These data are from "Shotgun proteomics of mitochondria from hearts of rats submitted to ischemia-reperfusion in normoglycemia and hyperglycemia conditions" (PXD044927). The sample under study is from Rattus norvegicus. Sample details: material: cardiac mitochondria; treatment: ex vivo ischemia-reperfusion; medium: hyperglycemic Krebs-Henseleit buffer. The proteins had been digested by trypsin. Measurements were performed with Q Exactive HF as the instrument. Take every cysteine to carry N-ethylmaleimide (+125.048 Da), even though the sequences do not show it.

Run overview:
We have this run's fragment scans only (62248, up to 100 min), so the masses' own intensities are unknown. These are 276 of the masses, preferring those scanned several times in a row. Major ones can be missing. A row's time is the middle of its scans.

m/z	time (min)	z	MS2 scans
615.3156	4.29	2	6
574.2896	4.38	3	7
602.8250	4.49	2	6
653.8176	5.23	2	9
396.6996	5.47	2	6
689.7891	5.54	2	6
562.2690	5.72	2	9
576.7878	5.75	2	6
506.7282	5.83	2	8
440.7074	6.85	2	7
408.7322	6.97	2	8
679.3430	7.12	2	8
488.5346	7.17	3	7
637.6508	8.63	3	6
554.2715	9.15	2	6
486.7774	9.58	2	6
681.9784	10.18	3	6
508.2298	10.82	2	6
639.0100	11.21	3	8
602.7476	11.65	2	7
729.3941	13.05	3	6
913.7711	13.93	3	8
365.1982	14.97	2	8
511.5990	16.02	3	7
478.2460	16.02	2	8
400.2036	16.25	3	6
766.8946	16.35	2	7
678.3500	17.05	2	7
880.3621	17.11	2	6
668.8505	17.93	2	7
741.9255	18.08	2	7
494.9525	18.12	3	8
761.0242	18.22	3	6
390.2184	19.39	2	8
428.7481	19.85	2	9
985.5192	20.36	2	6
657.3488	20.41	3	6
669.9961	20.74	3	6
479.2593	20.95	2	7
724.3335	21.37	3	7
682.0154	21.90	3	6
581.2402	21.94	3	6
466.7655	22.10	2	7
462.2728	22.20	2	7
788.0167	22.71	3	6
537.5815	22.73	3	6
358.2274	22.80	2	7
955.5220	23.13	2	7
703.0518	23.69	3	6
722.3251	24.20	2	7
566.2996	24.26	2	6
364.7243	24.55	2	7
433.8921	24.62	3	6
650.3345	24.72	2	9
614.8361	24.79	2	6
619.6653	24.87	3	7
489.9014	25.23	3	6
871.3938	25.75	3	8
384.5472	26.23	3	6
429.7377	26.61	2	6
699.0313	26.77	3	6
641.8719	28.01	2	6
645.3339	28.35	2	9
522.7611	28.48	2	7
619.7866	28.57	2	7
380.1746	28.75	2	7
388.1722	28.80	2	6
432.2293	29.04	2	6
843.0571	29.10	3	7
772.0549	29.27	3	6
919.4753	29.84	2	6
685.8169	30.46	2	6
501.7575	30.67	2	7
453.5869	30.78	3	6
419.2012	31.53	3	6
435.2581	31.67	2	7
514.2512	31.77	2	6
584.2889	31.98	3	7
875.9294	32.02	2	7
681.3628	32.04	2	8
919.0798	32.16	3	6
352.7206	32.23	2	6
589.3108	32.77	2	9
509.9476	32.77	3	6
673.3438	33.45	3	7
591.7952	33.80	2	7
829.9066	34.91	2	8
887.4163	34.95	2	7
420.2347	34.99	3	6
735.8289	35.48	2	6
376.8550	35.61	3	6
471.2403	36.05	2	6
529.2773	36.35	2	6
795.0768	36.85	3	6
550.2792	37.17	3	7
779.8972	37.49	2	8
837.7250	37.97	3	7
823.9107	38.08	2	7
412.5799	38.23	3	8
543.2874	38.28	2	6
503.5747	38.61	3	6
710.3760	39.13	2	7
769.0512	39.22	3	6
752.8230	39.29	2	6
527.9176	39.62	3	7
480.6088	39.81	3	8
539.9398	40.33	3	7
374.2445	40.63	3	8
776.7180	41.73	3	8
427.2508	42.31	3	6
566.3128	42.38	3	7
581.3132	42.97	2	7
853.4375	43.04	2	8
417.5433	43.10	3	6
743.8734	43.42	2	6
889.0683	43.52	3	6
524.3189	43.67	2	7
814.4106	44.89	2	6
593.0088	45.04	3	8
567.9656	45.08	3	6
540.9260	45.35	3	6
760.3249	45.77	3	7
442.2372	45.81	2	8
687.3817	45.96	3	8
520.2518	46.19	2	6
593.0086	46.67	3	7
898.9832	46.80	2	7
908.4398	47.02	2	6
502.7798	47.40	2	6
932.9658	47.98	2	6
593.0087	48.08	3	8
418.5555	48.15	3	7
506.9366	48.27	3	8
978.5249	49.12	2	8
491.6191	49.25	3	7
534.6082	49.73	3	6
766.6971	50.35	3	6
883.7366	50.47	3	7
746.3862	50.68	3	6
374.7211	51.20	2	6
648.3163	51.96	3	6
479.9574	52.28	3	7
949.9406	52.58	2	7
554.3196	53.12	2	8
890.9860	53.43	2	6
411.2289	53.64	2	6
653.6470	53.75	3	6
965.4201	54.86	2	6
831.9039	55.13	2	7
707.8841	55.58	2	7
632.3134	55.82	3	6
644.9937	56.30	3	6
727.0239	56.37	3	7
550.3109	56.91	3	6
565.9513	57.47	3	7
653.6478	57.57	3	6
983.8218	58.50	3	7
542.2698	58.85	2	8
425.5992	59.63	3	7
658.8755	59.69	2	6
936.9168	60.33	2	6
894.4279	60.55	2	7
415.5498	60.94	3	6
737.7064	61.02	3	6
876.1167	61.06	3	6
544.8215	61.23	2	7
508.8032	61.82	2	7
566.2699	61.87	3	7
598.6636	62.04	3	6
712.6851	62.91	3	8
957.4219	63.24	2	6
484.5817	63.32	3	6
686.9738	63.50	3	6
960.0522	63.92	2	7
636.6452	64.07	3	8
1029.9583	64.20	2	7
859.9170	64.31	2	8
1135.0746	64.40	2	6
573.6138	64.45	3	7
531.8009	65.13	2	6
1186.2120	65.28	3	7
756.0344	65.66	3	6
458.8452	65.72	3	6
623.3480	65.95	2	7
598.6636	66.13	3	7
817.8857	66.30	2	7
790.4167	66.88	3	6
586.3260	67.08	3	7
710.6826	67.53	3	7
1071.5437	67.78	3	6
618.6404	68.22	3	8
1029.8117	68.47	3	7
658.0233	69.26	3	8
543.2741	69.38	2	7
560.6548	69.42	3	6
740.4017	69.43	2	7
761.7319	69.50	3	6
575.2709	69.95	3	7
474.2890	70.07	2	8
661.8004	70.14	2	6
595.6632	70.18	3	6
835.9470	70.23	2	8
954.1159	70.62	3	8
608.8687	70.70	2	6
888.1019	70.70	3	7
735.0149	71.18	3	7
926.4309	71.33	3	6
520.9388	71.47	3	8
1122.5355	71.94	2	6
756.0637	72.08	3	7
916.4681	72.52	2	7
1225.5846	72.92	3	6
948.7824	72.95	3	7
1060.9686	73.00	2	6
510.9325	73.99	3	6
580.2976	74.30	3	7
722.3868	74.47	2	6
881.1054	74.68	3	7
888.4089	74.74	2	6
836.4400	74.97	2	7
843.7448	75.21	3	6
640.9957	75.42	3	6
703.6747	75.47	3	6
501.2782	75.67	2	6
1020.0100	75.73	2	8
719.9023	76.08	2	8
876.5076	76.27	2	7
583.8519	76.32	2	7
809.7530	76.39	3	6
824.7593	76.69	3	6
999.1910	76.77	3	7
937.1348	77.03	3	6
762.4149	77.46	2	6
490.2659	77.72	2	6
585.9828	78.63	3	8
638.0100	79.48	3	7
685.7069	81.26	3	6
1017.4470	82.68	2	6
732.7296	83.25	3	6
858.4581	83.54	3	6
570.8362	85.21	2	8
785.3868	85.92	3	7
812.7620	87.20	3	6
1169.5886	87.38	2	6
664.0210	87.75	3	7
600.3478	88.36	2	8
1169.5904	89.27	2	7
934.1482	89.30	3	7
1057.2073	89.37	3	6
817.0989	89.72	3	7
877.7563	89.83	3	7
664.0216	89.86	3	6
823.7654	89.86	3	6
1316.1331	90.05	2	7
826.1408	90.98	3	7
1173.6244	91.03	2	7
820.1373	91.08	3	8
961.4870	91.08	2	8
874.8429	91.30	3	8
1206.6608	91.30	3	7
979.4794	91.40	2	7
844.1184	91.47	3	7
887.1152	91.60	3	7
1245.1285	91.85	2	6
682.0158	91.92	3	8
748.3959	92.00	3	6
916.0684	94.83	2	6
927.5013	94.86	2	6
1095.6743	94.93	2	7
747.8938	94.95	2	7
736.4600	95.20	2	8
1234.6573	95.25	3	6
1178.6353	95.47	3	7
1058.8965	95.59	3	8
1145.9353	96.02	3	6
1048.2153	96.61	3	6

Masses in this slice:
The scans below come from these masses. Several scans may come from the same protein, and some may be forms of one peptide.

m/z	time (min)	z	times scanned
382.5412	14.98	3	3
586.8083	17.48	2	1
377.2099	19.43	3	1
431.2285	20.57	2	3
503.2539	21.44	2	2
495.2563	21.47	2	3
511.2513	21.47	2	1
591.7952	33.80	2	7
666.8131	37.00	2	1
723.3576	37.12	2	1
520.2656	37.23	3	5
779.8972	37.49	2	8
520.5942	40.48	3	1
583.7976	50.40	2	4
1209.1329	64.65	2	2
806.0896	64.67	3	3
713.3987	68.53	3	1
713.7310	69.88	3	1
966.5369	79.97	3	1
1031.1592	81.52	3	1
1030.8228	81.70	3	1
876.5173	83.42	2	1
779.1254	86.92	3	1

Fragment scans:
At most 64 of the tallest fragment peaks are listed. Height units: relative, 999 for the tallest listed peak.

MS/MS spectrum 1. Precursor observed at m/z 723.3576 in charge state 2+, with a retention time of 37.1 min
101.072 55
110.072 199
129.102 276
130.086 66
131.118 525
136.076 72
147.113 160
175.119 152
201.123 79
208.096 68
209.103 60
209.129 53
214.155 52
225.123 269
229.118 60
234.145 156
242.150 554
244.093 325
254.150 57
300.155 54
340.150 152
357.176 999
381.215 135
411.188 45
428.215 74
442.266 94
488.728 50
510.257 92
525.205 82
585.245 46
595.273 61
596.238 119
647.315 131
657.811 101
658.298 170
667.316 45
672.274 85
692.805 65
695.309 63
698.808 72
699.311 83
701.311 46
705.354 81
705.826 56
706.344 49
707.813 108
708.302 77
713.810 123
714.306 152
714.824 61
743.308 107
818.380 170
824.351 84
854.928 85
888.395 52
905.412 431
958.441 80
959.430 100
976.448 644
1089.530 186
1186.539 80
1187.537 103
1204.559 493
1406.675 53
Shortlist:
- LQDIASGNHEFSK (confident, 99%)
Matched peaks: 101.072 [Imm-Q], 110.072 [Imm-H], 129.102 [y1-H2O], 130.086 [y1-NH3], 147.113 [y1], 201.123 [int DI-CO], 214.155 [a2], 225.123 [b2-NH3], 229.118 [int DI], 234.145 [y2], 242.150 [b2], 244.093 [int QD], 300.155 [int DIA], 340.150 [b3-NH3], 357.176 [b3], 381.215 [y3], 428.215 [int QDIA], 488.728 [y9++], 510.257 [y4], 647.315 [y5], 657.811 [y12-H2O++], 658.298 [y12-NH3++], 818.380 [y7], 905.412 [y8], 958.441 [y9-H2O], 959.430 [y9-NH3], 976.448 [y9], 1089.530 [y10], 1186.539 [y11-H2O], 1187.537 [y11-NH3], 1204.559 [y11]

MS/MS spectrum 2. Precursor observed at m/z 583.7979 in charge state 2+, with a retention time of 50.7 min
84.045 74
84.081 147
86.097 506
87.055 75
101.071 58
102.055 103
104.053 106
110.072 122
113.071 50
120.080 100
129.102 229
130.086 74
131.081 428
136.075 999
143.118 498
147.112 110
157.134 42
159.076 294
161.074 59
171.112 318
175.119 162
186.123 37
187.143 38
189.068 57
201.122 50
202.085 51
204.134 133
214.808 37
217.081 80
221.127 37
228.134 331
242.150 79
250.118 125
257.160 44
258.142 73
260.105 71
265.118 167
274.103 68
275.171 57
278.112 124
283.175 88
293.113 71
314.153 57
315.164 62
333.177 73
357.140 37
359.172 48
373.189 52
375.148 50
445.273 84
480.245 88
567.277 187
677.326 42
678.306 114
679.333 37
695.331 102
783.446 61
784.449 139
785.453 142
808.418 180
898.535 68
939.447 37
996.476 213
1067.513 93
Shortlist:
- VAGMLQSFEGK (confident, 99%)
Matched peaks: 84.045 [Imm-E-H2O], 84.081 [Imm-K-NH3], 86.097 [Imm-L/I], 101.071 [Imm-Q], 102.055 [Imm-E], 104.053 [Imm-M], 120.080 [Imm-F], 129.102 [y1-H2O], 130.086 [y1-NH3], 143.118 [a2], 147.112 [y1], 161.074 [int GM-CO], 171.112 [b2], 186.123 [y2-H2O], 189.068 [int GM], 204.134 [y2], 228.134 [b3], 242.150 [int LQ], 260.105 [int AGM], 315.164 [y3-H2O], 333.177 [y3], 359.172 [b4], 373.189 [int MLQ], 480.245 [y4], 567.277 [y5], 677.326 [y6-H2O], 678.306 [y6-NH3], 695.331 [y6], 808.418 [y7], 939.447 [y8], 996.476 [y9], 1067.513 [y10]

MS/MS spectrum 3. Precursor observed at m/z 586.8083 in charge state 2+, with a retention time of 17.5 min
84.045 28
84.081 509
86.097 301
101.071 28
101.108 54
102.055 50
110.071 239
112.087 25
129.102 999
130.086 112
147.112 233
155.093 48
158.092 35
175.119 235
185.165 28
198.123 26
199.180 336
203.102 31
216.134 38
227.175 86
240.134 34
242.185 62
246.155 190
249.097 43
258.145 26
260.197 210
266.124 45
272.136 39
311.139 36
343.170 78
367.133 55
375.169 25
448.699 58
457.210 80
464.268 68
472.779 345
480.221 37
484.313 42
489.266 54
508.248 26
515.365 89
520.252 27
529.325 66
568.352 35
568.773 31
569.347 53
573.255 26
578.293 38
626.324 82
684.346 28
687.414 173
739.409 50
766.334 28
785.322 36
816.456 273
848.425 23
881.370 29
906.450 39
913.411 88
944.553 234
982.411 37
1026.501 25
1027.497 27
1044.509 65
Shortlist:
- KSW(+31.99)LHNDLK (probable, 90%)
Matched peaks: 84.081 [Imm-K-NH3], 86.097 [Imm-L/I], 101.108 [a1], 110.071 [Imm-H], 129.102 [y1-H2O], 130.086 [y1-NH3], 147.112 [y1], 198.123 [b2-H2O], 216.134 [b2], 242.185 [y2-H2O], 260.197 [y2], 367.133 [int HND], 448.699 [b7-NH3++], 457.210 [b7++], 480.221 [int LHND], 489.266 [y4], 578.293 [precursor-NH3++], 626.324 [y5], 684.346 [b5], 739.409 [y6], 913.411 [b7], 1026.501 [b8], 1027.497 [b8 isotope], 1044.509 [y8]

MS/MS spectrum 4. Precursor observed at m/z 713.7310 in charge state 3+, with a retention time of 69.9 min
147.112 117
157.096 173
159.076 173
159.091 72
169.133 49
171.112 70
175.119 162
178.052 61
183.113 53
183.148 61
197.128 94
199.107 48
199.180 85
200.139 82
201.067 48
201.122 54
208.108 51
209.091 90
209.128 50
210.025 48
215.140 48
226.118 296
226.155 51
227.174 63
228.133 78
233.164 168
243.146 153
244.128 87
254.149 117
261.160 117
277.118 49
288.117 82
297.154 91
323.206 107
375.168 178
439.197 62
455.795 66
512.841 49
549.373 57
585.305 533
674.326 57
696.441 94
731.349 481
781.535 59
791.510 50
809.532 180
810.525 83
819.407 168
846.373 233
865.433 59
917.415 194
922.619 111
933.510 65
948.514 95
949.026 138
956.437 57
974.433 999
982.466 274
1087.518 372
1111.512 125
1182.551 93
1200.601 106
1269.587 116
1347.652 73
Shortlist:
- KNPPKLLFLLGADGGCITR at M+1 (confident, 99%)
Matched peaks: 175.119 [y1], 226.118 [b2-NH3], 243.146 [b2], 323.206 [int PPK], 549.373 [int PPKLL], 674.326 [y5], 696.441 [int PPKLLF], 731.349 [y6], 791.510 [b7], 846.373 [y7], 917.415 [y8], 948.514 [y17++], 956.437 [y9-H2O], 974.433 [y9], 1087.518 [y10], 1200.601 [y11], 1347.652 [y12]

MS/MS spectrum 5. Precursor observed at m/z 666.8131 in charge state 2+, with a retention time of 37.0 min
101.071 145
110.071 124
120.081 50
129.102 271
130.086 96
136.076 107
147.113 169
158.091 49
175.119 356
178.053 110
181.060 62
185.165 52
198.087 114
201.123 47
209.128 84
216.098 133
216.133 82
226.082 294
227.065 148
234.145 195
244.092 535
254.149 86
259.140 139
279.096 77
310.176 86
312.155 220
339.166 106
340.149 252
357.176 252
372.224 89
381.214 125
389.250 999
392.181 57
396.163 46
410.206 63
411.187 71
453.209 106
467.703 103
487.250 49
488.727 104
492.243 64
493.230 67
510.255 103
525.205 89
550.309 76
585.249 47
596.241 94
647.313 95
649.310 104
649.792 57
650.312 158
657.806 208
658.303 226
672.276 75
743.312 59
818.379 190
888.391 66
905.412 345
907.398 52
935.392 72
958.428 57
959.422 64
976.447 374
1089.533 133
Against scan 1, the neutral mass is about 113.09 Da lighter. Shared peaks include scan 1's y3, y4, y5, y7, y8, y9, y9++ and y10. Shifted by that mass: that scan's b3 to 244.092 (b2 here).
Shortlist:
- QDIASGNHEFSK (confident, 99%)
Matched peaks: 101.071 [a1], 110.071 [Imm-H], 120.081 [Imm-F], 129.102 [y1-H2O], 130.086 [y1-NH3], 147.113 [y1], 216.098 [a2], 216.133 [y2-H2O], 226.082 [b2-H2O], 227.065 [b2-NH3], 234.145 [y2], 244.092 [b2], 339.166 [b3-H2O], 340.149 [b3-NH3], 357.176 [b3], 381.214 [y3], 396.163 [int SGNH], 410.206 [b4-H2O], 411.187 [b4-NH3], 453.209 [y8++], 467.703 [b9-H2O++], 488.727 [y9++], 492.243 [y4-H2O], 493.230 [y4-NH3], 510.255 [y4], 585.249 [b11-NH3++], 647.313 [y5], 657.806 [precursor-H2O++], 658.303 [precursor-NH3++], 818.379 [y7], 888.391 [y8-NH3], 905.412 [y8], 935.392 [b9-NH3], 958.428 [y9-H2O], 959.422 [y9-NH3], 976.447 [y9], 1089.533 [y10]

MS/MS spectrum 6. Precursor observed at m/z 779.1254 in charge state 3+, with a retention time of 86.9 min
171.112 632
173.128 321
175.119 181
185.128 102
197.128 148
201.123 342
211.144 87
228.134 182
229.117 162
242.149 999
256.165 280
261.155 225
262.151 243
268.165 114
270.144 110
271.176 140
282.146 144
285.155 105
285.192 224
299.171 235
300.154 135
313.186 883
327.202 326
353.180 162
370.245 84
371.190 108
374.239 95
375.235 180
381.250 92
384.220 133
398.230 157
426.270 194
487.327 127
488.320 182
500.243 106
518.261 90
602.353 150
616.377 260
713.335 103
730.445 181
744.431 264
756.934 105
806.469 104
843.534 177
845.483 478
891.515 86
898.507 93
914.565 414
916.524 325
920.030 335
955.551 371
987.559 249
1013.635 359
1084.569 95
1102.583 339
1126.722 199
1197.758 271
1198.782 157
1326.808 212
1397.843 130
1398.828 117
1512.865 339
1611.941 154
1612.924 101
Shortlist:
- AVAAIAGGLVDAEALVALKDLLNK (confident, 99%)
Matched peaks: 171.112 [b2], 185.128 [int AI], 228.134 [int LN], 242.149 [b3], 256.165 [int AAI], 261.155 [y2], 285.192 [a4], 299.171 [int IAGG], 313.186 [b4], 327.202 [int AAIA], 374.239 [y3], 426.270 [b5], 487.327 [y4], 602.353 [y5], 730.445 [y6], 756.934 [y14++], 806.469 [y15++], 843.534 [y7], 891.515 [y17++], 914.565 [y8], 920.030 [y18++], 955.551 [y19++], 1013.635 [y9], 1126.722 [y10], 1197.758 [y11], 1326.808 [y12], 1397.843 [y13], 1512.865 [y14], 1611.941 [y15]
Looks chimeric with: EVAAFAQFGSDLDAATQQLLSR/3 at m/z 780.06, with 175.119 [y1], 229.117 [b2], 262.151 [y2], 300.154 [b3], 371.190 [b4], 375.235 [y3], 488.320 [y4], 518.261 [b5], 616.377 [y5], 744.431 [y6], 845.483 [y7], 916.524 [y8], 987.559 [y9], 1102.583 [y10]

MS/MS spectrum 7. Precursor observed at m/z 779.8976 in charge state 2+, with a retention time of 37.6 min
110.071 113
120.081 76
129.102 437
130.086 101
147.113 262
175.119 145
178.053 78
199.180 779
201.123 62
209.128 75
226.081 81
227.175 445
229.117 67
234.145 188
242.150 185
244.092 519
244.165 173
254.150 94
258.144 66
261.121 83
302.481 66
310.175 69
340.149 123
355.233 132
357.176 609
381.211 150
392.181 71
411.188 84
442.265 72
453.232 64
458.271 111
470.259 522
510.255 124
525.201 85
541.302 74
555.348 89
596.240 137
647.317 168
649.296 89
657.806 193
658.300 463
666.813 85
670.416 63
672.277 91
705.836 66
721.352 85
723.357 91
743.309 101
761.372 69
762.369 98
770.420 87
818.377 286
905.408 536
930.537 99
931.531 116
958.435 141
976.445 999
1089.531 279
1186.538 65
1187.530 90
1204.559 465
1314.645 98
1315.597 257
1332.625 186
Compared with scan 1, this peptide measures about 113.08 Da heavier. Shared peaks include that scan's y3, y4, y5, y7, y8, y9, y10 and y11. Moved by the same mass: that scan's b2 to 355.233 (b3 here), b3 to 470.259 (b4 here).
Shortlist:
- ILQDIASGNHEFSK (confident, 99%)
Matched peaks: 110.071 [Imm-H], 120.081 [Imm-F], 129.102 [y1-H2O], 130.086 [y1-NH3], 147.113 [y1], 199.180 [a2], 201.123 [int DI-CO], 227.175 [b2], 229.117 [int DI], 234.145 [y2], 242.150 [int LQ], 244.092 [int QD], 355.233 [b3], 357.176 [int LQD], 381.211 [y3], 442.265 [a4], 453.232 [b4-NH3], 470.259 [b4], 510.255 [y4], 647.317 [y5], 657.806 [y12-H2O++], 658.300 [y12-NH3++], 666.813 [y12++], 723.357 [y13++], 818.377 [y7], 905.408 [y8], 958.435 [y9-H2O], 976.445 [y9], 1089.531 [y10], 1186.538 [y11-H2O], 1187.530 [y11-NH3], 1204.559 [y11], 1315.597 [y12-NH3], 1332.625 [y12]

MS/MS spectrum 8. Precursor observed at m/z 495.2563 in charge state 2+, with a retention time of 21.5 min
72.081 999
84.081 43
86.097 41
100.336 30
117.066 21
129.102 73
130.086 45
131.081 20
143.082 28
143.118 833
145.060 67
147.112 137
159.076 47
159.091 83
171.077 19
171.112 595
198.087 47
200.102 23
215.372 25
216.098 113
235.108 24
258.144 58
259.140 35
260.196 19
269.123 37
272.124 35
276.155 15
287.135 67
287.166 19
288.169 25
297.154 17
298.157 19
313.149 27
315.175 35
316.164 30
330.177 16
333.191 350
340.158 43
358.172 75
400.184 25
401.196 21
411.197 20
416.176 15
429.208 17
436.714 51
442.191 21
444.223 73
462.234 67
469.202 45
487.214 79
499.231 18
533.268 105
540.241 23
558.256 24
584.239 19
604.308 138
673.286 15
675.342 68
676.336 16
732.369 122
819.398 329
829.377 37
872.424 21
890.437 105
Shortlist:
- VASGAAAEWK (confident, 99%)
Matched peaks: 72.081 [Imm-V], 84.081 [Imm-K-NH3], 117.066 [int SG-CO], 129.102 [y1-H2O], 130.086 [y1-NH3], 131.081 [int AS-CO], 143.082 [int AA], 143.118 [a2], 145.060 [int SG], 147.112 [y1], 159.076 [int AS], 159.091 [Imm-W], 171.112 [b2], 198.087 [int ASG-H2O], 200.102 [int GAA], 216.098 [int ASG], 258.144 [b3], 272.124 [int AAE], 287.135 [int ASGA], 297.154 [b4-H2O], 316.164 [y2-NH3], 333.191 [y2], 358.172 [y7-NH3++], 401.196 [y8-H2O++], 436.714 [y9-H2O++], 444.223 [y3-H2O], 462.234 [y3], 533.268 [y4], 604.308 [y5], 675.342 [y6], 732.369 [y7], 819.398 [y8], 872.424 [y9-H2O], 890.437 [y9]

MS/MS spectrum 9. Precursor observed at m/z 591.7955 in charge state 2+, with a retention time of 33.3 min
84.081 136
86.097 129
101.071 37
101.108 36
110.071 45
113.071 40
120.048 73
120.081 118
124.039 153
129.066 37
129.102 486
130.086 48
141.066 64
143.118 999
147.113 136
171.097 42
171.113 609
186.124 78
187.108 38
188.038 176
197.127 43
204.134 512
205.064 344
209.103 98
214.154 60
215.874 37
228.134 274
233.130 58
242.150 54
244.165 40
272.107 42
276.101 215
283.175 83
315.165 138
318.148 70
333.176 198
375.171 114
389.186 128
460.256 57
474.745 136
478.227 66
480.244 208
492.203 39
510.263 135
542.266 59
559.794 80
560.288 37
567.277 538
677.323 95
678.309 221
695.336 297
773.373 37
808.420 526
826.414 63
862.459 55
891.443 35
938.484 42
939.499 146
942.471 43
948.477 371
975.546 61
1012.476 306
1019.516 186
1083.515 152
Compared with scan 2, this peptide measures about 16.00 Da heavier. The peaks in common include scan 2's b3, y1, y2, y3, y4, y5, y6 and y7. Moved by the same mass: that scan's b4 to 375.171, y9 to 1012.476, y10 to 1083.515.
Shortlist:
- VAGM(+15.99)LQSFEGK (confident, 99%)
Matched peaks: 84.081 [Imm-K-NH3], 86.097 [Imm-L/I], 101.071 [Imm-Q], 101.108 [Imm-K], 120.081 [Imm-F], 129.066 [int AG], 129.102 [y1-H2O], 130.086 [y1-NH3], 143.118 [a2], 147.113 [y1], 171.113 [b2], 186.124 [y2-H2O], 187.108 [y2-NH3], 204.134 [y2], 205.064 [int GM(+15.99)], 214.154 [int LQ-CO], 228.134 [b3], 242.150 [int LQ], 276.101 [int AGM(+15.99)], 315.165 [y3-H2O], 318.148 [int GM(+15.99)L], 333.176 [y3], 375.171 [b4], 389.186 [int M(+15.99)LQ], 478.227 [y8++], 480.244 [y4], 510.263 [y10-CH4SO++], 542.266 [y10++], 559.794 [precursor-CH4SO++], 567.277 [y5], 677.323 [y6-H2O], 678.309 [y6-NH3], 695.336 [y6], 808.420 [y7], 948.477 [y9-CH4SO], 1012.476 [y9], 1019.516 [y10-CH4SO], 1083.515 [y10]

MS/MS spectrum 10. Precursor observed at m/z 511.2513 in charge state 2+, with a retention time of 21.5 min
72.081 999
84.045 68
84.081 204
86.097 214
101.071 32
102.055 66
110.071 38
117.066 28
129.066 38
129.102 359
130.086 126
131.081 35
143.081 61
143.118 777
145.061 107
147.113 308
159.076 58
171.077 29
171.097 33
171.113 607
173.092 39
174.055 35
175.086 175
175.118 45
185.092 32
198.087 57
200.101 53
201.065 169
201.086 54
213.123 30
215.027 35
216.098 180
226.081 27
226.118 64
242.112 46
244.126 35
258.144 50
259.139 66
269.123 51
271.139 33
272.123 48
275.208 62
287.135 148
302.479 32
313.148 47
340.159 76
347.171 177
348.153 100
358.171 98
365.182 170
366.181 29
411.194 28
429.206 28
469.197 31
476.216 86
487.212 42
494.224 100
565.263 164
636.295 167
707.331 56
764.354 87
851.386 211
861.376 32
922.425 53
Compared with scan 8, the neutral mass is about 31.99 Da heavier. Shared peaks include scan 8's b2, b3 and y1. Moved by the same mass: that scan's y2 to 365.182, y3 to 494.224, y4 to 565.263, y5 to 636.295, y6 to 707.331.
Shortlist:
- VASGAAAEW(+31.99)K (probable, 90%)
Matched peaks: 72.081 [Imm-V], 84.045 [Imm-E-H2O], 84.081 [Imm-K-NH3], 101.071 [int GA-CO], 102.055 [Imm-E], 117.066 [int SG-CO], 129.066 [int GA], 129.102 [y1-H2O], 130.086 [y1-NH3], 131.081 [int AS-CO], 143.081 [int AA], 143.118 [a2], 145.061 [int SG], 147.113 [y1], 159.076 [int AS], 171.113 [b2], 173.092 [int AE-CO], 198.087 [int ASG-H2O], 200.101 [int GAA], 201.086 [int AE], 216.098 [int ASG], 258.144 [b3], 271.139 [int GAAA], 272.123 [int AAE], 287.135 [int ASGA], 347.171 [y2-H2O], 348.153 [y2-NH3], 365.182 [y2], 476.216 [y3-H2O], 494.224 [y3], 565.263 [y4], 636.295 [y5], 707.331 [y6], 764.354 [y7], 851.386 [y8], 922.425 [y9]

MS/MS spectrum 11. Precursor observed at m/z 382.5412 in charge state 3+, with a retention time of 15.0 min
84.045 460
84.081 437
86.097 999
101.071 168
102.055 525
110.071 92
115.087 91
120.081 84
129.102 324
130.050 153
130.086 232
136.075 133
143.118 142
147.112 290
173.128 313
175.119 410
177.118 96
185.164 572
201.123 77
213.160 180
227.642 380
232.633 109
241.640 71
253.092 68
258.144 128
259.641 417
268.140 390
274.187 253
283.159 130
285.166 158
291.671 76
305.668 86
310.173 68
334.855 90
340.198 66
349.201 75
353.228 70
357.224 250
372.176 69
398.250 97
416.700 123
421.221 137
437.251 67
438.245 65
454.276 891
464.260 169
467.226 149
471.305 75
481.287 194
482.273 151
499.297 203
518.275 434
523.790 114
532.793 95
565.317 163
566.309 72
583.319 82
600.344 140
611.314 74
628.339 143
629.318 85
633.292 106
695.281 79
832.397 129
Shortlist:
- QRLTEPM(+15.99)VR (confident, 99%)
Matched peaks: 84.045 [Imm-E-H2O], 86.097 [Imm-L/I], 101.071 [a1], 102.055 [Imm-E], 175.119 [y1], 227.642 [y4-CH4SO++], 241.640 [b4-NH3++], 259.641 [y4++], 268.140 [b2-NH3], 274.187 [y2], 285.166 [b2], 305.668 [b5-H2O++], 357.224 [y3-CH4SO], 398.250 [b3], 421.221 [y3], 454.276 [y4-CH4SO], 471.305 [a4], 481.287 [b4-H2O], 482.273 [b4-NH3], 499.297 [b4], 518.275 [y4], 583.319 [y5-CH4SO], 600.344 [a5], 611.314 [b5-NH3], 628.339 [b5]

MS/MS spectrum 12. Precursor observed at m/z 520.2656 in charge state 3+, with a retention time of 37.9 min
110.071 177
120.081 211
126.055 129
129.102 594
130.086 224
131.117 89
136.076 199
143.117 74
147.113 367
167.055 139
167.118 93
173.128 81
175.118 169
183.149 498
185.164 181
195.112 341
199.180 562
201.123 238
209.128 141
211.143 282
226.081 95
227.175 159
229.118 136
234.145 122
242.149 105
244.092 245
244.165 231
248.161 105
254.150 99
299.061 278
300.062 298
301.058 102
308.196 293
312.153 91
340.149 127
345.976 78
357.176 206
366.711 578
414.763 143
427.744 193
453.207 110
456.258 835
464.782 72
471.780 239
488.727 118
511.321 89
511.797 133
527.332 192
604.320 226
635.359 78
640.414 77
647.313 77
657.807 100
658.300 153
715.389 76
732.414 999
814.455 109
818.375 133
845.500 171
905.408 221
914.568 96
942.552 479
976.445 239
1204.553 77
Same neutral mass as scan 7, at another charge and at about the same time. Shared peaks include scan 7's b2, y1, y2, y5, y7, y8, y9 and y11.
Shortlist:
- ILQDIASGNHEFSK (confident, 99%)
Matched peaks: 110.071 [Imm-H], 120.081 [Imm-F], 129.102 [y1-H2O], 130.086 [y1-NH3], 147.113 [y1], 199.180 [a2], 227.175 [b2], 234.145 [y2], 357.176 [int LQD], 453.207 [y8++], 488.727 [y9++], 647.313 [y5], 657.807 [y12-H2O++], 658.300 [y12-NH3++], 818.375 [y7], 905.408 [y8], 976.445 [y9], 1204.553 [y11]

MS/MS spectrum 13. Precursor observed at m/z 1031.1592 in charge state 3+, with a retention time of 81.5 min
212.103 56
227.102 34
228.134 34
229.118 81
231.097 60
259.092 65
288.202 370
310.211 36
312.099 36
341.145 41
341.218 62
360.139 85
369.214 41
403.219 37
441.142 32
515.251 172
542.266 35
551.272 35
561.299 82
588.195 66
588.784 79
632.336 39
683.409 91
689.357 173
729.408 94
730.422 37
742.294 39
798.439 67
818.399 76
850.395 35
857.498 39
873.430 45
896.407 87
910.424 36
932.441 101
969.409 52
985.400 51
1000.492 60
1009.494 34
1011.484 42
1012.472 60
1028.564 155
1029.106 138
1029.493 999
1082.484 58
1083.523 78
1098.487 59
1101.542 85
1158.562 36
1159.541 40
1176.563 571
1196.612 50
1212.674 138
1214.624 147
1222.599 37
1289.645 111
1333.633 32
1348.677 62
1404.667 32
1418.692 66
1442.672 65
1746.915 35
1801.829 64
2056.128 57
Shortlist:
- DLLNKVDSDTLCTEEIFPNEGAGTDLR at M+1 (confident, 99%)
Matched peaks: 212.103 [int PN], 228.134 [int LN], 229.118 [b2], 231.097 [int TE], 259.092 [int EE], 288.202 [y2], 341.145 [int PNE], 341.218 [int LLN], 360.139 [int TEE], 515.251 [y10++], 542.266 [b10-H2O++], 551.272 [b10++], 561.299 [y5], 588.195 [int CTEE], 588.784 [y11++], 632.336 [y6], 683.409 [b6], 689.357 [y7], 798.439 [b7], 818.399 [y8], 932.441 [y9], 1000.492 [b9], 1011.484 [y10-H2O], 1012.472 [y10-NH3], 1029.493 [y10], 1083.523 [b10-H2O], 1101.542 [b10], 1158.562 [y11-H2O], 1159.541 [y11-NH3], 1176.563 [y11], 1196.612 [b11-H2O], 1214.624 [b11], 1289.645 [y12], 1418.692 [y13], 1442.672 [b12], 1801.829 [b15]

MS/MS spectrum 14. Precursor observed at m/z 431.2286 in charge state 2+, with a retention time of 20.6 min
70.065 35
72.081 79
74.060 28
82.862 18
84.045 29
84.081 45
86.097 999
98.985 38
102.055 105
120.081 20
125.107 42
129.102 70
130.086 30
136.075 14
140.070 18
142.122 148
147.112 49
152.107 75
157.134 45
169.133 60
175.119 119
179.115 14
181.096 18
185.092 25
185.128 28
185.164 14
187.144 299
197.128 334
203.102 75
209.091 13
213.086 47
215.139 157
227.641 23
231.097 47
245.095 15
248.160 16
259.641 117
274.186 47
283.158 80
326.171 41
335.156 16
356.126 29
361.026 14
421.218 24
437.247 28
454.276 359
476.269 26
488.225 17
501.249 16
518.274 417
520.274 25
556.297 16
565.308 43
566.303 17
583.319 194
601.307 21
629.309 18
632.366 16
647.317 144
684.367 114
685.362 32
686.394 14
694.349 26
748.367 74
Relative to scan 11, this peptide measures about 284.16 Da lighter. The peaks in common include scan 11's y1, y2, y3, y4 and y4++. Moved by the same mass: scan 11's b4 to 215.139 (b2 here).
Shortlist:
- LTEPM(+15.99)VR (confident, 99%)
Matched peaks: 70.065 [Imm-P], 72.081 [Imm-V], 74.060 [Imm-T], 84.045 [Imm-E-H2O], 86.097 [Imm-L/I], 102.055 [Imm-E], 175.119 [y1], 187.144 [a2], 197.128 [b2-H2O], 203.102 [int TE-CO], 213.086 [int TE-H2O], 215.139 [b2], 227.641 [y4-CH4SO++], 231.097 [int TE], 245.095 [int PM(+15.99)], 259.641 [y4++], 274.186 [y2], 326.171 [b3-H2O], 421.218 [y3], 454.276 [y4-CH4SO], 501.249 [y4-NH3], 518.274 [y4], 583.319 [y5-CH4SO], 629.309 [y5-H2O], 647.317 [y5], 684.367 [y6-CH4SO], 748.367 [y6]

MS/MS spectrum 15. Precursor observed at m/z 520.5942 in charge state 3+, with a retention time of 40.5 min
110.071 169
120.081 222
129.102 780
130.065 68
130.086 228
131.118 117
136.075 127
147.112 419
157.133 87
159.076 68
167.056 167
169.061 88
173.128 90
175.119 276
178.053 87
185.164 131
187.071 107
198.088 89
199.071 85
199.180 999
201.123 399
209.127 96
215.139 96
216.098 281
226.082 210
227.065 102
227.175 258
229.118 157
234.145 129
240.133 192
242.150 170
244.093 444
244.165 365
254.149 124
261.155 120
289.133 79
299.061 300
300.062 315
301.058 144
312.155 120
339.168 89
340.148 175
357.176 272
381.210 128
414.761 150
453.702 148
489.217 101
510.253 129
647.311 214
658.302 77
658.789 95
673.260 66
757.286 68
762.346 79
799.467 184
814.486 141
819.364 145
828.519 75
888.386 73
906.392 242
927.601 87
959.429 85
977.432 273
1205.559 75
Compared with scan 7, this peptide measures about 0.98 Da heavier. Recurring here: scan 7's b2, y1, y2, y3, y4 and y5. Shifted by that mass: that scan's y7 to 819.364, y8 to 906.392, y9 to 977.432, y11 to 1205.559.
Shortlist:
- ILQDIASGN(+0.98)HEFSK (confident, 99%)
Matched peaks: 110.071 [Imm-H], 120.081 [Imm-F], 129.102 [y1-H2O], 130.086 [y1-NH3], 147.112 [y1], 198.088 [int ASG-H2O], 199.180 [a2], 216.098 [int ASG], 227.175 [b2], 234.145 [y2], 357.176 [int LQD], 381.210 [y3], 453.702 [y8++], 489.217 [y9++], 510.253 [y4], 647.311 [y5], 658.302 [y12-H2O++], 658.789 [y12-NH3++], 762.346 [y6], 819.364 [y7], 888.386 [y8-H2O], 906.392 [y8], 959.429 [y9-H2O], 977.432 [y9], 1205.559 [y11]

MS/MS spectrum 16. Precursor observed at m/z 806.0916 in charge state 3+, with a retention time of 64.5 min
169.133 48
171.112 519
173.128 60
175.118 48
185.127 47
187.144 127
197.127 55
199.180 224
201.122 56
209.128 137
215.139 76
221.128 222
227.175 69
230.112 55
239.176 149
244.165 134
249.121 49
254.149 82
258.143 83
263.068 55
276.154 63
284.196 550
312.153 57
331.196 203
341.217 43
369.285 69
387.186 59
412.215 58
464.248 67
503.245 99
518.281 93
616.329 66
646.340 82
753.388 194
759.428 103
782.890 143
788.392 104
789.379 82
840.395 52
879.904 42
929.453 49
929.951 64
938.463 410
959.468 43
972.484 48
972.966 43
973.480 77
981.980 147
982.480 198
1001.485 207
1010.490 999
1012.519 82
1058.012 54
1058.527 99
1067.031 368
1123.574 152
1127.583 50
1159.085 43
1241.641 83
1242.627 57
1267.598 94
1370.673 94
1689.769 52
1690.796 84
Shortlist:
- VALIGSPVDLTYRYDHLGDSPK (confident, 99%)
Matched peaks: 169.133 [int PV-CO], 171.112 [b2], 185.127 [int AL], 187.144 [int LT-CO], 197.127 [int PV], 199.180 [int LI-CO], 215.139 [int LT], 227.175 [int LI], 244.165 [y2], 258.143 [int IGS], 284.196 [b3], 312.153 [int PVD], 331.196 [y3], 503.245 [y5], 616.329 [y6], 753.388 [y7], 782.890 [y13++], 840.395 [y14++], 929.453 [y16-H2O++], 929.951 [y16-NH3++], 938.463 [y16++], 972.966 [y17-H2O++], 981.980 [y17++], 982.480 [y17++ isotope], 1001.485 [y18-H2O++], 1010.490 [y18++], 1058.527 [y19-NH3++], 1067.031 [y19++], 1123.574 [y20++], 1159.085 [y21++]

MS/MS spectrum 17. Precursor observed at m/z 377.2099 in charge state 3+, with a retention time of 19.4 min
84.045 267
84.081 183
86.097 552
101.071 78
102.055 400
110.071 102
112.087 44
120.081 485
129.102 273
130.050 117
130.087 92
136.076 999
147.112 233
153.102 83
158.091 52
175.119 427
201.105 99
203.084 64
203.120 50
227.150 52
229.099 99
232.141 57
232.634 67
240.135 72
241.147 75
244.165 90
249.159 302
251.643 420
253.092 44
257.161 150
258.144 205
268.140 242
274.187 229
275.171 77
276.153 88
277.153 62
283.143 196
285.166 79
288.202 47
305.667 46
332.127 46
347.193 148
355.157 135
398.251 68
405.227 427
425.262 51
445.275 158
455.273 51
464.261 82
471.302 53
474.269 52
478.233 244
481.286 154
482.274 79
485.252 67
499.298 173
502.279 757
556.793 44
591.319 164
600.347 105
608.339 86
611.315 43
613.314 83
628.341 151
Against scan 11, this peptide measures about 15.99 Da lighter. Recurring here: scan 11's b2, b3, b4, b5, y1 and y2. Shifted by that mass, divided by the ion's charge: that scan's y3 to 405.227, y4 to 502.279, y4++ to 251.643.
Shortlist:
- QRLTEPMVR (confident, 99%)
Matched peaks: 84.045 [Imm-E-H2O], 86.097 [Imm-L/I], 101.071 [a1], 102.055 [Imm-E], 112.087 [Imm-R-NH3], 158.091 [y1-NH3], 175.119 [y1], 201.105 [int PM-CO], 203.120 [y3++], 229.099 [int PM], 241.147 [b4-H2O++], 251.643 [y4++], 257.161 [y2-NH3], 268.140 [b2-NH3], 274.187 [y2], 285.166 [b2], 305.667 [b5-H2O++], 398.251 [b3], 405.227 [y3], 471.302 [a4], 481.286 [b4-H2O], 482.274 [b4-NH3], 485.252 [y4-NH3], 499.298 [b4], 502.279 [y4], 600.347 [a5], 611.315 [b5-NH3], 613.314 [y5-H2O], 628.341 [b5]

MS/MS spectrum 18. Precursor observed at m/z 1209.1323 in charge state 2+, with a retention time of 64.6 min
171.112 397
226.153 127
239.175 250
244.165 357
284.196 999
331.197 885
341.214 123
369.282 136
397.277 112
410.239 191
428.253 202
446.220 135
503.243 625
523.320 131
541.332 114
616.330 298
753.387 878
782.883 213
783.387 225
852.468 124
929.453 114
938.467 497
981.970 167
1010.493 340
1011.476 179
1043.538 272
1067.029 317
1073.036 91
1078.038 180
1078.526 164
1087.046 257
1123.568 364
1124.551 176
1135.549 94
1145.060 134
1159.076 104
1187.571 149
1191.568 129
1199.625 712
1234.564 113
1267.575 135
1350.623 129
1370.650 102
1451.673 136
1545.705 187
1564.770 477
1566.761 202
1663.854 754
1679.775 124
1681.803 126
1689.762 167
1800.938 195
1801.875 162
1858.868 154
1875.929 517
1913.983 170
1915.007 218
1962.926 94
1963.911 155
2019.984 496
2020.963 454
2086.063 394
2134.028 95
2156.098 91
Shortlist:
- VALIGSPVDLTYRYDHLGDSPK at M+1 (confident, 99%)
Matched peaks: 171.112 [b2], 226.153 [y2-H2O], 244.165 [y2], 284.196 [b3], 331.197 [y3], 369.282 [a4], 397.277 [b4], 446.220 [y4], 503.243 [y5], 523.320 [b6-H2O], 541.332 [b6], 616.330 [y6], 753.387 [y7], 782.883 [y13++], 783.387 [y13++ isotope], 852.468 [b9], 929.453 [y16-H2O++], 938.467 [y16++], 981.970 [y17++], 1010.493 [y18++], 1043.538 [b19++], 1067.029 [y19++], 1078.038 [b20-H2O++], 1078.526 [b20-NH3++], 1087.046 [b20++], 1123.568 [y20++], 1159.076 [y21++], 1187.571 [y10], 1199.625 [precursor-H2O++], 1350.623 [y11], 1451.673 [y12], 1564.770 [y13], 1663.854 [b15], 1679.775 [y14], 1800.938 [b16], 1858.868 [y16-NH3], 1875.929 [y16], 1913.983 [b17], 1962.926 [y17], 2019.984 [y18], 2086.063 [b19], 2156.098 [b20-NH3]

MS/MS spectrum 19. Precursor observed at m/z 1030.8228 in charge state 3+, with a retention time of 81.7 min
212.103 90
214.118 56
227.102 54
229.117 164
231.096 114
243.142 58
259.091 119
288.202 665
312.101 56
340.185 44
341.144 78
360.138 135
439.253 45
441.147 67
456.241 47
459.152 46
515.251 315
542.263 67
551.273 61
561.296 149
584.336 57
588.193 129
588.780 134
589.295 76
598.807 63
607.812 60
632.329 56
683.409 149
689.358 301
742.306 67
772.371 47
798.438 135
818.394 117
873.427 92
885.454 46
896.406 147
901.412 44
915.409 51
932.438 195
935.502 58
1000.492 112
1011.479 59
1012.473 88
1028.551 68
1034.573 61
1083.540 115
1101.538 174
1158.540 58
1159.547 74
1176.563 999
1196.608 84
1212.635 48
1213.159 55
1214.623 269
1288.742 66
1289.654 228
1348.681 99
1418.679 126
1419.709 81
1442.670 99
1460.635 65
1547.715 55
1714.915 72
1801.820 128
Shortlist:
- DLLNKVDSDTLCTEEIFPNEGAGTDLR (confident, 99%)
Matched peaks: 212.103 [int PN], 229.117 [b2], 231.096 [int TE], 243.142 [int NK], 259.091 [int EE], 288.202 [y2], 341.144 [int PNE], 360.138 [int TEE], 456.241 [b4], 459.152 [int CTE], 515.251 [y10++], 542.263 [b10-H2O++], 551.273 [b10++], 561.296 [y5], 584.336 [b5], 588.193 [int CTEE], 588.780 [y11++], 598.807 [b11-H2O++], 607.812 [b11++], 632.329 [y6], 683.409 [b6], 689.358 [y7], 772.371 [b13++], 798.438 [b7], 818.394 [y8], 885.454 [b8], 901.412 [b15++], 915.409 [y9-NH3], 932.438 [y9], 1000.492 [b9], 1011.479 [y10-H2O], 1012.473 [y10-NH3], 1083.540 [b10-H2O], 1101.538 [b10], 1158.540 [y11-H2O], 1159.547 [y11-NH3], 1176.563 [y11], 1196.608 [b11-H2O], 1214.623 [b11], 1289.654 [y12], 1418.679 [y13], 1442.670 [b12], 1547.715 [y14], 1801.820 [b15]

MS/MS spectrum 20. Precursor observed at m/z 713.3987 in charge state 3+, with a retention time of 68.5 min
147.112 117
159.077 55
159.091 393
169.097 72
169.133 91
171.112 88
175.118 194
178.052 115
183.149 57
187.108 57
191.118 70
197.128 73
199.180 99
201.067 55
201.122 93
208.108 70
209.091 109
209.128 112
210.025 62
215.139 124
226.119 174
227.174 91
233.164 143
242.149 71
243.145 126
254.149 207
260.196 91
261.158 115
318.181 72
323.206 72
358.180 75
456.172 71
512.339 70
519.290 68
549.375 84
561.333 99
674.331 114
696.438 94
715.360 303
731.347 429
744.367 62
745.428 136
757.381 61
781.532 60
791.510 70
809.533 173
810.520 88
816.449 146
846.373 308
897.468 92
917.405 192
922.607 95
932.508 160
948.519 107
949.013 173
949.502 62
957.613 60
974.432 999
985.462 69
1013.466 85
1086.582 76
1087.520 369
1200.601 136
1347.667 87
Shortlist:
- KNPPKLLFLLGADGGCITR (confident, 99%)
Matched peaks: 175.118 [y1], 226.119 [b2-NH3], 242.149 [int LGA], 243.145 [b2], 323.206 [int PPK], 549.375 [int PPKLL], 674.331 [y5], 696.438 [int PPKLLF], 731.347 [y6], 791.510 [b7], 846.373 [y7], 917.405 [y8], 948.519 [y17++], 949.013 [y17++ isotope], 974.432 [y9], 1087.520 [y10], 1200.601 [y11], 1347.667 [y12]

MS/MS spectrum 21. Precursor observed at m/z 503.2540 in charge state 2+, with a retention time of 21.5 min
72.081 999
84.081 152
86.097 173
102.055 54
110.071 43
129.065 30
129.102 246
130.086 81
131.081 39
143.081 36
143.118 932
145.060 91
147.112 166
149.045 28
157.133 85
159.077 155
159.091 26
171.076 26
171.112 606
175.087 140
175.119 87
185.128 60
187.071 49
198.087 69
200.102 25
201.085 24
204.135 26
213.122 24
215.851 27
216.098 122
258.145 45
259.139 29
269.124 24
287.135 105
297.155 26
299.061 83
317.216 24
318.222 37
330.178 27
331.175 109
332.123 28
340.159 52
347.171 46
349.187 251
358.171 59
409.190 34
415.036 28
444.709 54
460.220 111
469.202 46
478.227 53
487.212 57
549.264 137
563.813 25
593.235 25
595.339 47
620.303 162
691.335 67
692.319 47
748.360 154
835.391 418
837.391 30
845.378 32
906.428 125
Against scan 8, the neutral mass is about 16.00 Da heavier. The peaks in common include that scan's b2, b3 and y1. Moved by the same mass: scan 8's y2 to 349.187, y3 to 478.227, y4 to 549.264, y5 to 620.303, y6 to 691.335.
Shortlist:
- VASGAAAEW(+15.99)K (probable, 90%)
Matched peaks: 72.081 [Imm-V], 84.081 [Imm-K-NH3], 102.055 [Imm-E], 129.065 [int GA], 129.102 [y1-H2O], 130.086 [y1-NH3], 131.081 [int AS-CO], 143.081 [int AA], 143.118 [a2], 145.060 [int SG], 147.112 [y1], 159.077 [int AS], 159.091 [Imm-W], 171.112 [b2], 198.087 [int ASG-H2O], 200.102 [int GAA], 201.085 [int AE], 216.098 [int ASG], 258.145 [b3], 287.135 [int ASGA], 297.155 [b4-H2O], 331.175 [y2-H2O], 332.123 [int EW(+15.99)], 349.187 [y2], 409.190 [y8-H2O++], 444.709 [y9-H2O++], 460.220 [y3-H2O], 478.227 [y3], 549.264 [y4], 620.303 [y5], 691.335 [y6], 748.360 [y7], 835.391 [y8], 906.428 [y9]

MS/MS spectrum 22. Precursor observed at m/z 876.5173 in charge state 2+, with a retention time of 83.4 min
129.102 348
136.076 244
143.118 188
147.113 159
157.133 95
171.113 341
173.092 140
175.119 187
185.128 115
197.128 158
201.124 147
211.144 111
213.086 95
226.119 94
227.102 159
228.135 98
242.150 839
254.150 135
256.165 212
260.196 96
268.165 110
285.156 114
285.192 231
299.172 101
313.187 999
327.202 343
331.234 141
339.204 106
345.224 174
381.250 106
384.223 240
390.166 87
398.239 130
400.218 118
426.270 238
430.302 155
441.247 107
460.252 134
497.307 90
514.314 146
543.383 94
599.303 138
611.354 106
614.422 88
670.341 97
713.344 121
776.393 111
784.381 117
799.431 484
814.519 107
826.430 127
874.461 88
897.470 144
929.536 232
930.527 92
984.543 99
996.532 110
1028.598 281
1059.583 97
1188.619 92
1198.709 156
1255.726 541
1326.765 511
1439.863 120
Compared with scan 6, this peptide measures about 583.33 Da lighter. Recurring here: scan 6's b2, b3, b4 and b5. Shifted by that mass: scan 6's y6 to 147.113 (y1 here), y7 to 260.196 (y2 here), y8 to 331.234 (y3 here), y9 to 430.302 (y4 here), y10 to 543.383 (y5 here).
Shortlist:
- AVAAIAGGLVDAEALVALK (confident, 99%)
Matched peaks: 129.102 [y1-H2O], 143.118 [a2], 147.113 [y1], 157.133 [int AI-CO], 171.113 [b2], 185.128 [int AI], 228.135 [int GGL], 242.150 [b3], 256.165 [int AAI], 260.196 [y2], 285.192 [a4], 299.172 [int IAGG], 313.187 [b4], 327.202 [int AAIA], 331.234 [y3], 426.270 [b5], 430.302 [y4], 497.307 [b6], 543.383 [y5], 611.354 [b8], 614.422 [y6], 929.536 [y9], 1028.598 [y10], 1198.709 [y12], 1255.726 [y13], 1326.765 [y14], 1439.863 [y15]

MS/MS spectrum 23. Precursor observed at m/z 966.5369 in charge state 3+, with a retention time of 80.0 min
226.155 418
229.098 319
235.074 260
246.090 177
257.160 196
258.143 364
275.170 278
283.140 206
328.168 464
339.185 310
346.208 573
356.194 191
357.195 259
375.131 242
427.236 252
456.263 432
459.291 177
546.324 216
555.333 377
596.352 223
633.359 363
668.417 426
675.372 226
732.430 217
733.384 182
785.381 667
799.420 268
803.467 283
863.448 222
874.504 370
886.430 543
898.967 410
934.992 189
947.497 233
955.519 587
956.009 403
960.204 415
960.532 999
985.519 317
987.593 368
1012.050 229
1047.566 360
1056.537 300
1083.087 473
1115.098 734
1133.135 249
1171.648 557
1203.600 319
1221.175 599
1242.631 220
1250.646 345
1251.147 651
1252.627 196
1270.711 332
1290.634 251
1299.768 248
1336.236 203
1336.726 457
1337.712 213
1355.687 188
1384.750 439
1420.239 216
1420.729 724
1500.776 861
Shortlist:
- KPMVVLGSSALQRDDGAAILAAVSSIAQK at M+1 (confident, 99%)
Matched peaks: 226.155 [b2], 257.160 [y2-H2O], 258.143 [y2-NH3], 275.170 [y2], 328.168 [int PMV], 339.185 [b3-H2O], 346.208 [y3], 357.195 [b3], 427.236 [int PMVV], 456.263 [b4], 459.291 [y4], 546.324 [y5], 555.333 [b5], 633.359 [y6], 668.417 [b6], 732.430 [y7], 733.384 [b14-NH3++], 799.420 [b15++], 803.467 [y8], 863.448 [b17++], 874.504 [y9], 898.967 [b18++], 955.519 [b19++], 960.204 [precursor-H2O+++], 960.532 [precursor-NH3+++], 987.593 [y10], 1012.050 [b20++], 1047.566 [b21++], 1083.087 [b22++], 1115.098 [y23++], 1171.648 [y24++], 1221.175 [y25++], 1270.711 [y26++], 1299.768 [y14], 1336.236 [y27++], 1336.726 [y27++ isotope], 1384.750 [y28++]

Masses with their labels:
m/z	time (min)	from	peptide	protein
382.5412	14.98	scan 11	QRLTEPM(+15.99)VR	Ndufs1
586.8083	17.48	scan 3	KSW(+31.99)LHNDLK	Ndufs1
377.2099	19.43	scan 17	QRLTEPMVR	Ndufs1
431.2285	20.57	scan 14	LTEPM(+15.99)VR	Ndufs1
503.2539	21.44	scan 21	VASGAAAEW(+15.99)K	Ndufs1
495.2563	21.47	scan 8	VASGAAAEWK	Ndufs1
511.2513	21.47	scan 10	VASGAAAEW(+31.99)K	Ndufs1
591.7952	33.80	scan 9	VAGM(+15.99)LQSFEGK	Ndufs1
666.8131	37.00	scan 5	QDIASGNHEFSK	Ndufs1
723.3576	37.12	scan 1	LQDIASGNHEFSK	Ndufs1
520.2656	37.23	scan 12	ILQDIASGNHEFSK	Ndufs1
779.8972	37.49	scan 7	ILQDIASGNHEFSK	Ndufs1
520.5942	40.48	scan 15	ILQDIASGN(+0.98)HEFSK	Ndufs1
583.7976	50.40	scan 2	VAGMLQSFEGK	Ndufs1
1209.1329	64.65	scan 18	VALIGSPVDLTYRYDHLGDSPK at M+1	Ndufs1
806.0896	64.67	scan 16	VALIGSPVDLTYRYDHLGDSPK	Ndufs1
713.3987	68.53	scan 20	KNPPKLLFLLGADGGCITR	Ndufs1
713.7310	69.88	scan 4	KNPPKLLFLLGADGGCITR at M+1	Ndufs1
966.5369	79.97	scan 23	KPMVVLGSSALQRDDGAAILAAVSSIAQK at M+1	Ndufs1
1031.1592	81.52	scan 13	DLLNKVDSDTLCTEEIFPNEGAGTDLR at M+1	Ndufs1
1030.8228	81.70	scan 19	DLLNKVDSDTLCTEEIFPNEGAGTDLR	Ndufs1
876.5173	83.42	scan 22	AVAAIAGGLVDAEALVALK	Ndufs1
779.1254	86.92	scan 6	AVAAIAGGLVDAEALVALKDLLNK	Ndufs1

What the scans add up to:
- Scans 1, 2, 3, 4, 5, 6, 7, 8, 9, 10, 11, 12, 13, 14, 15, 16, 17, 18, 19, 20, 21, 22 and 23: 14 peptides of NADH-ubiquinone oxidoreductase 75 kDa subunit, mitochondrial (Ndufs1, Q66HF1). These scans cover residues 300-308, 326-382, 420-464, 471-499, 502-511 and 539-557 of its 727 residues.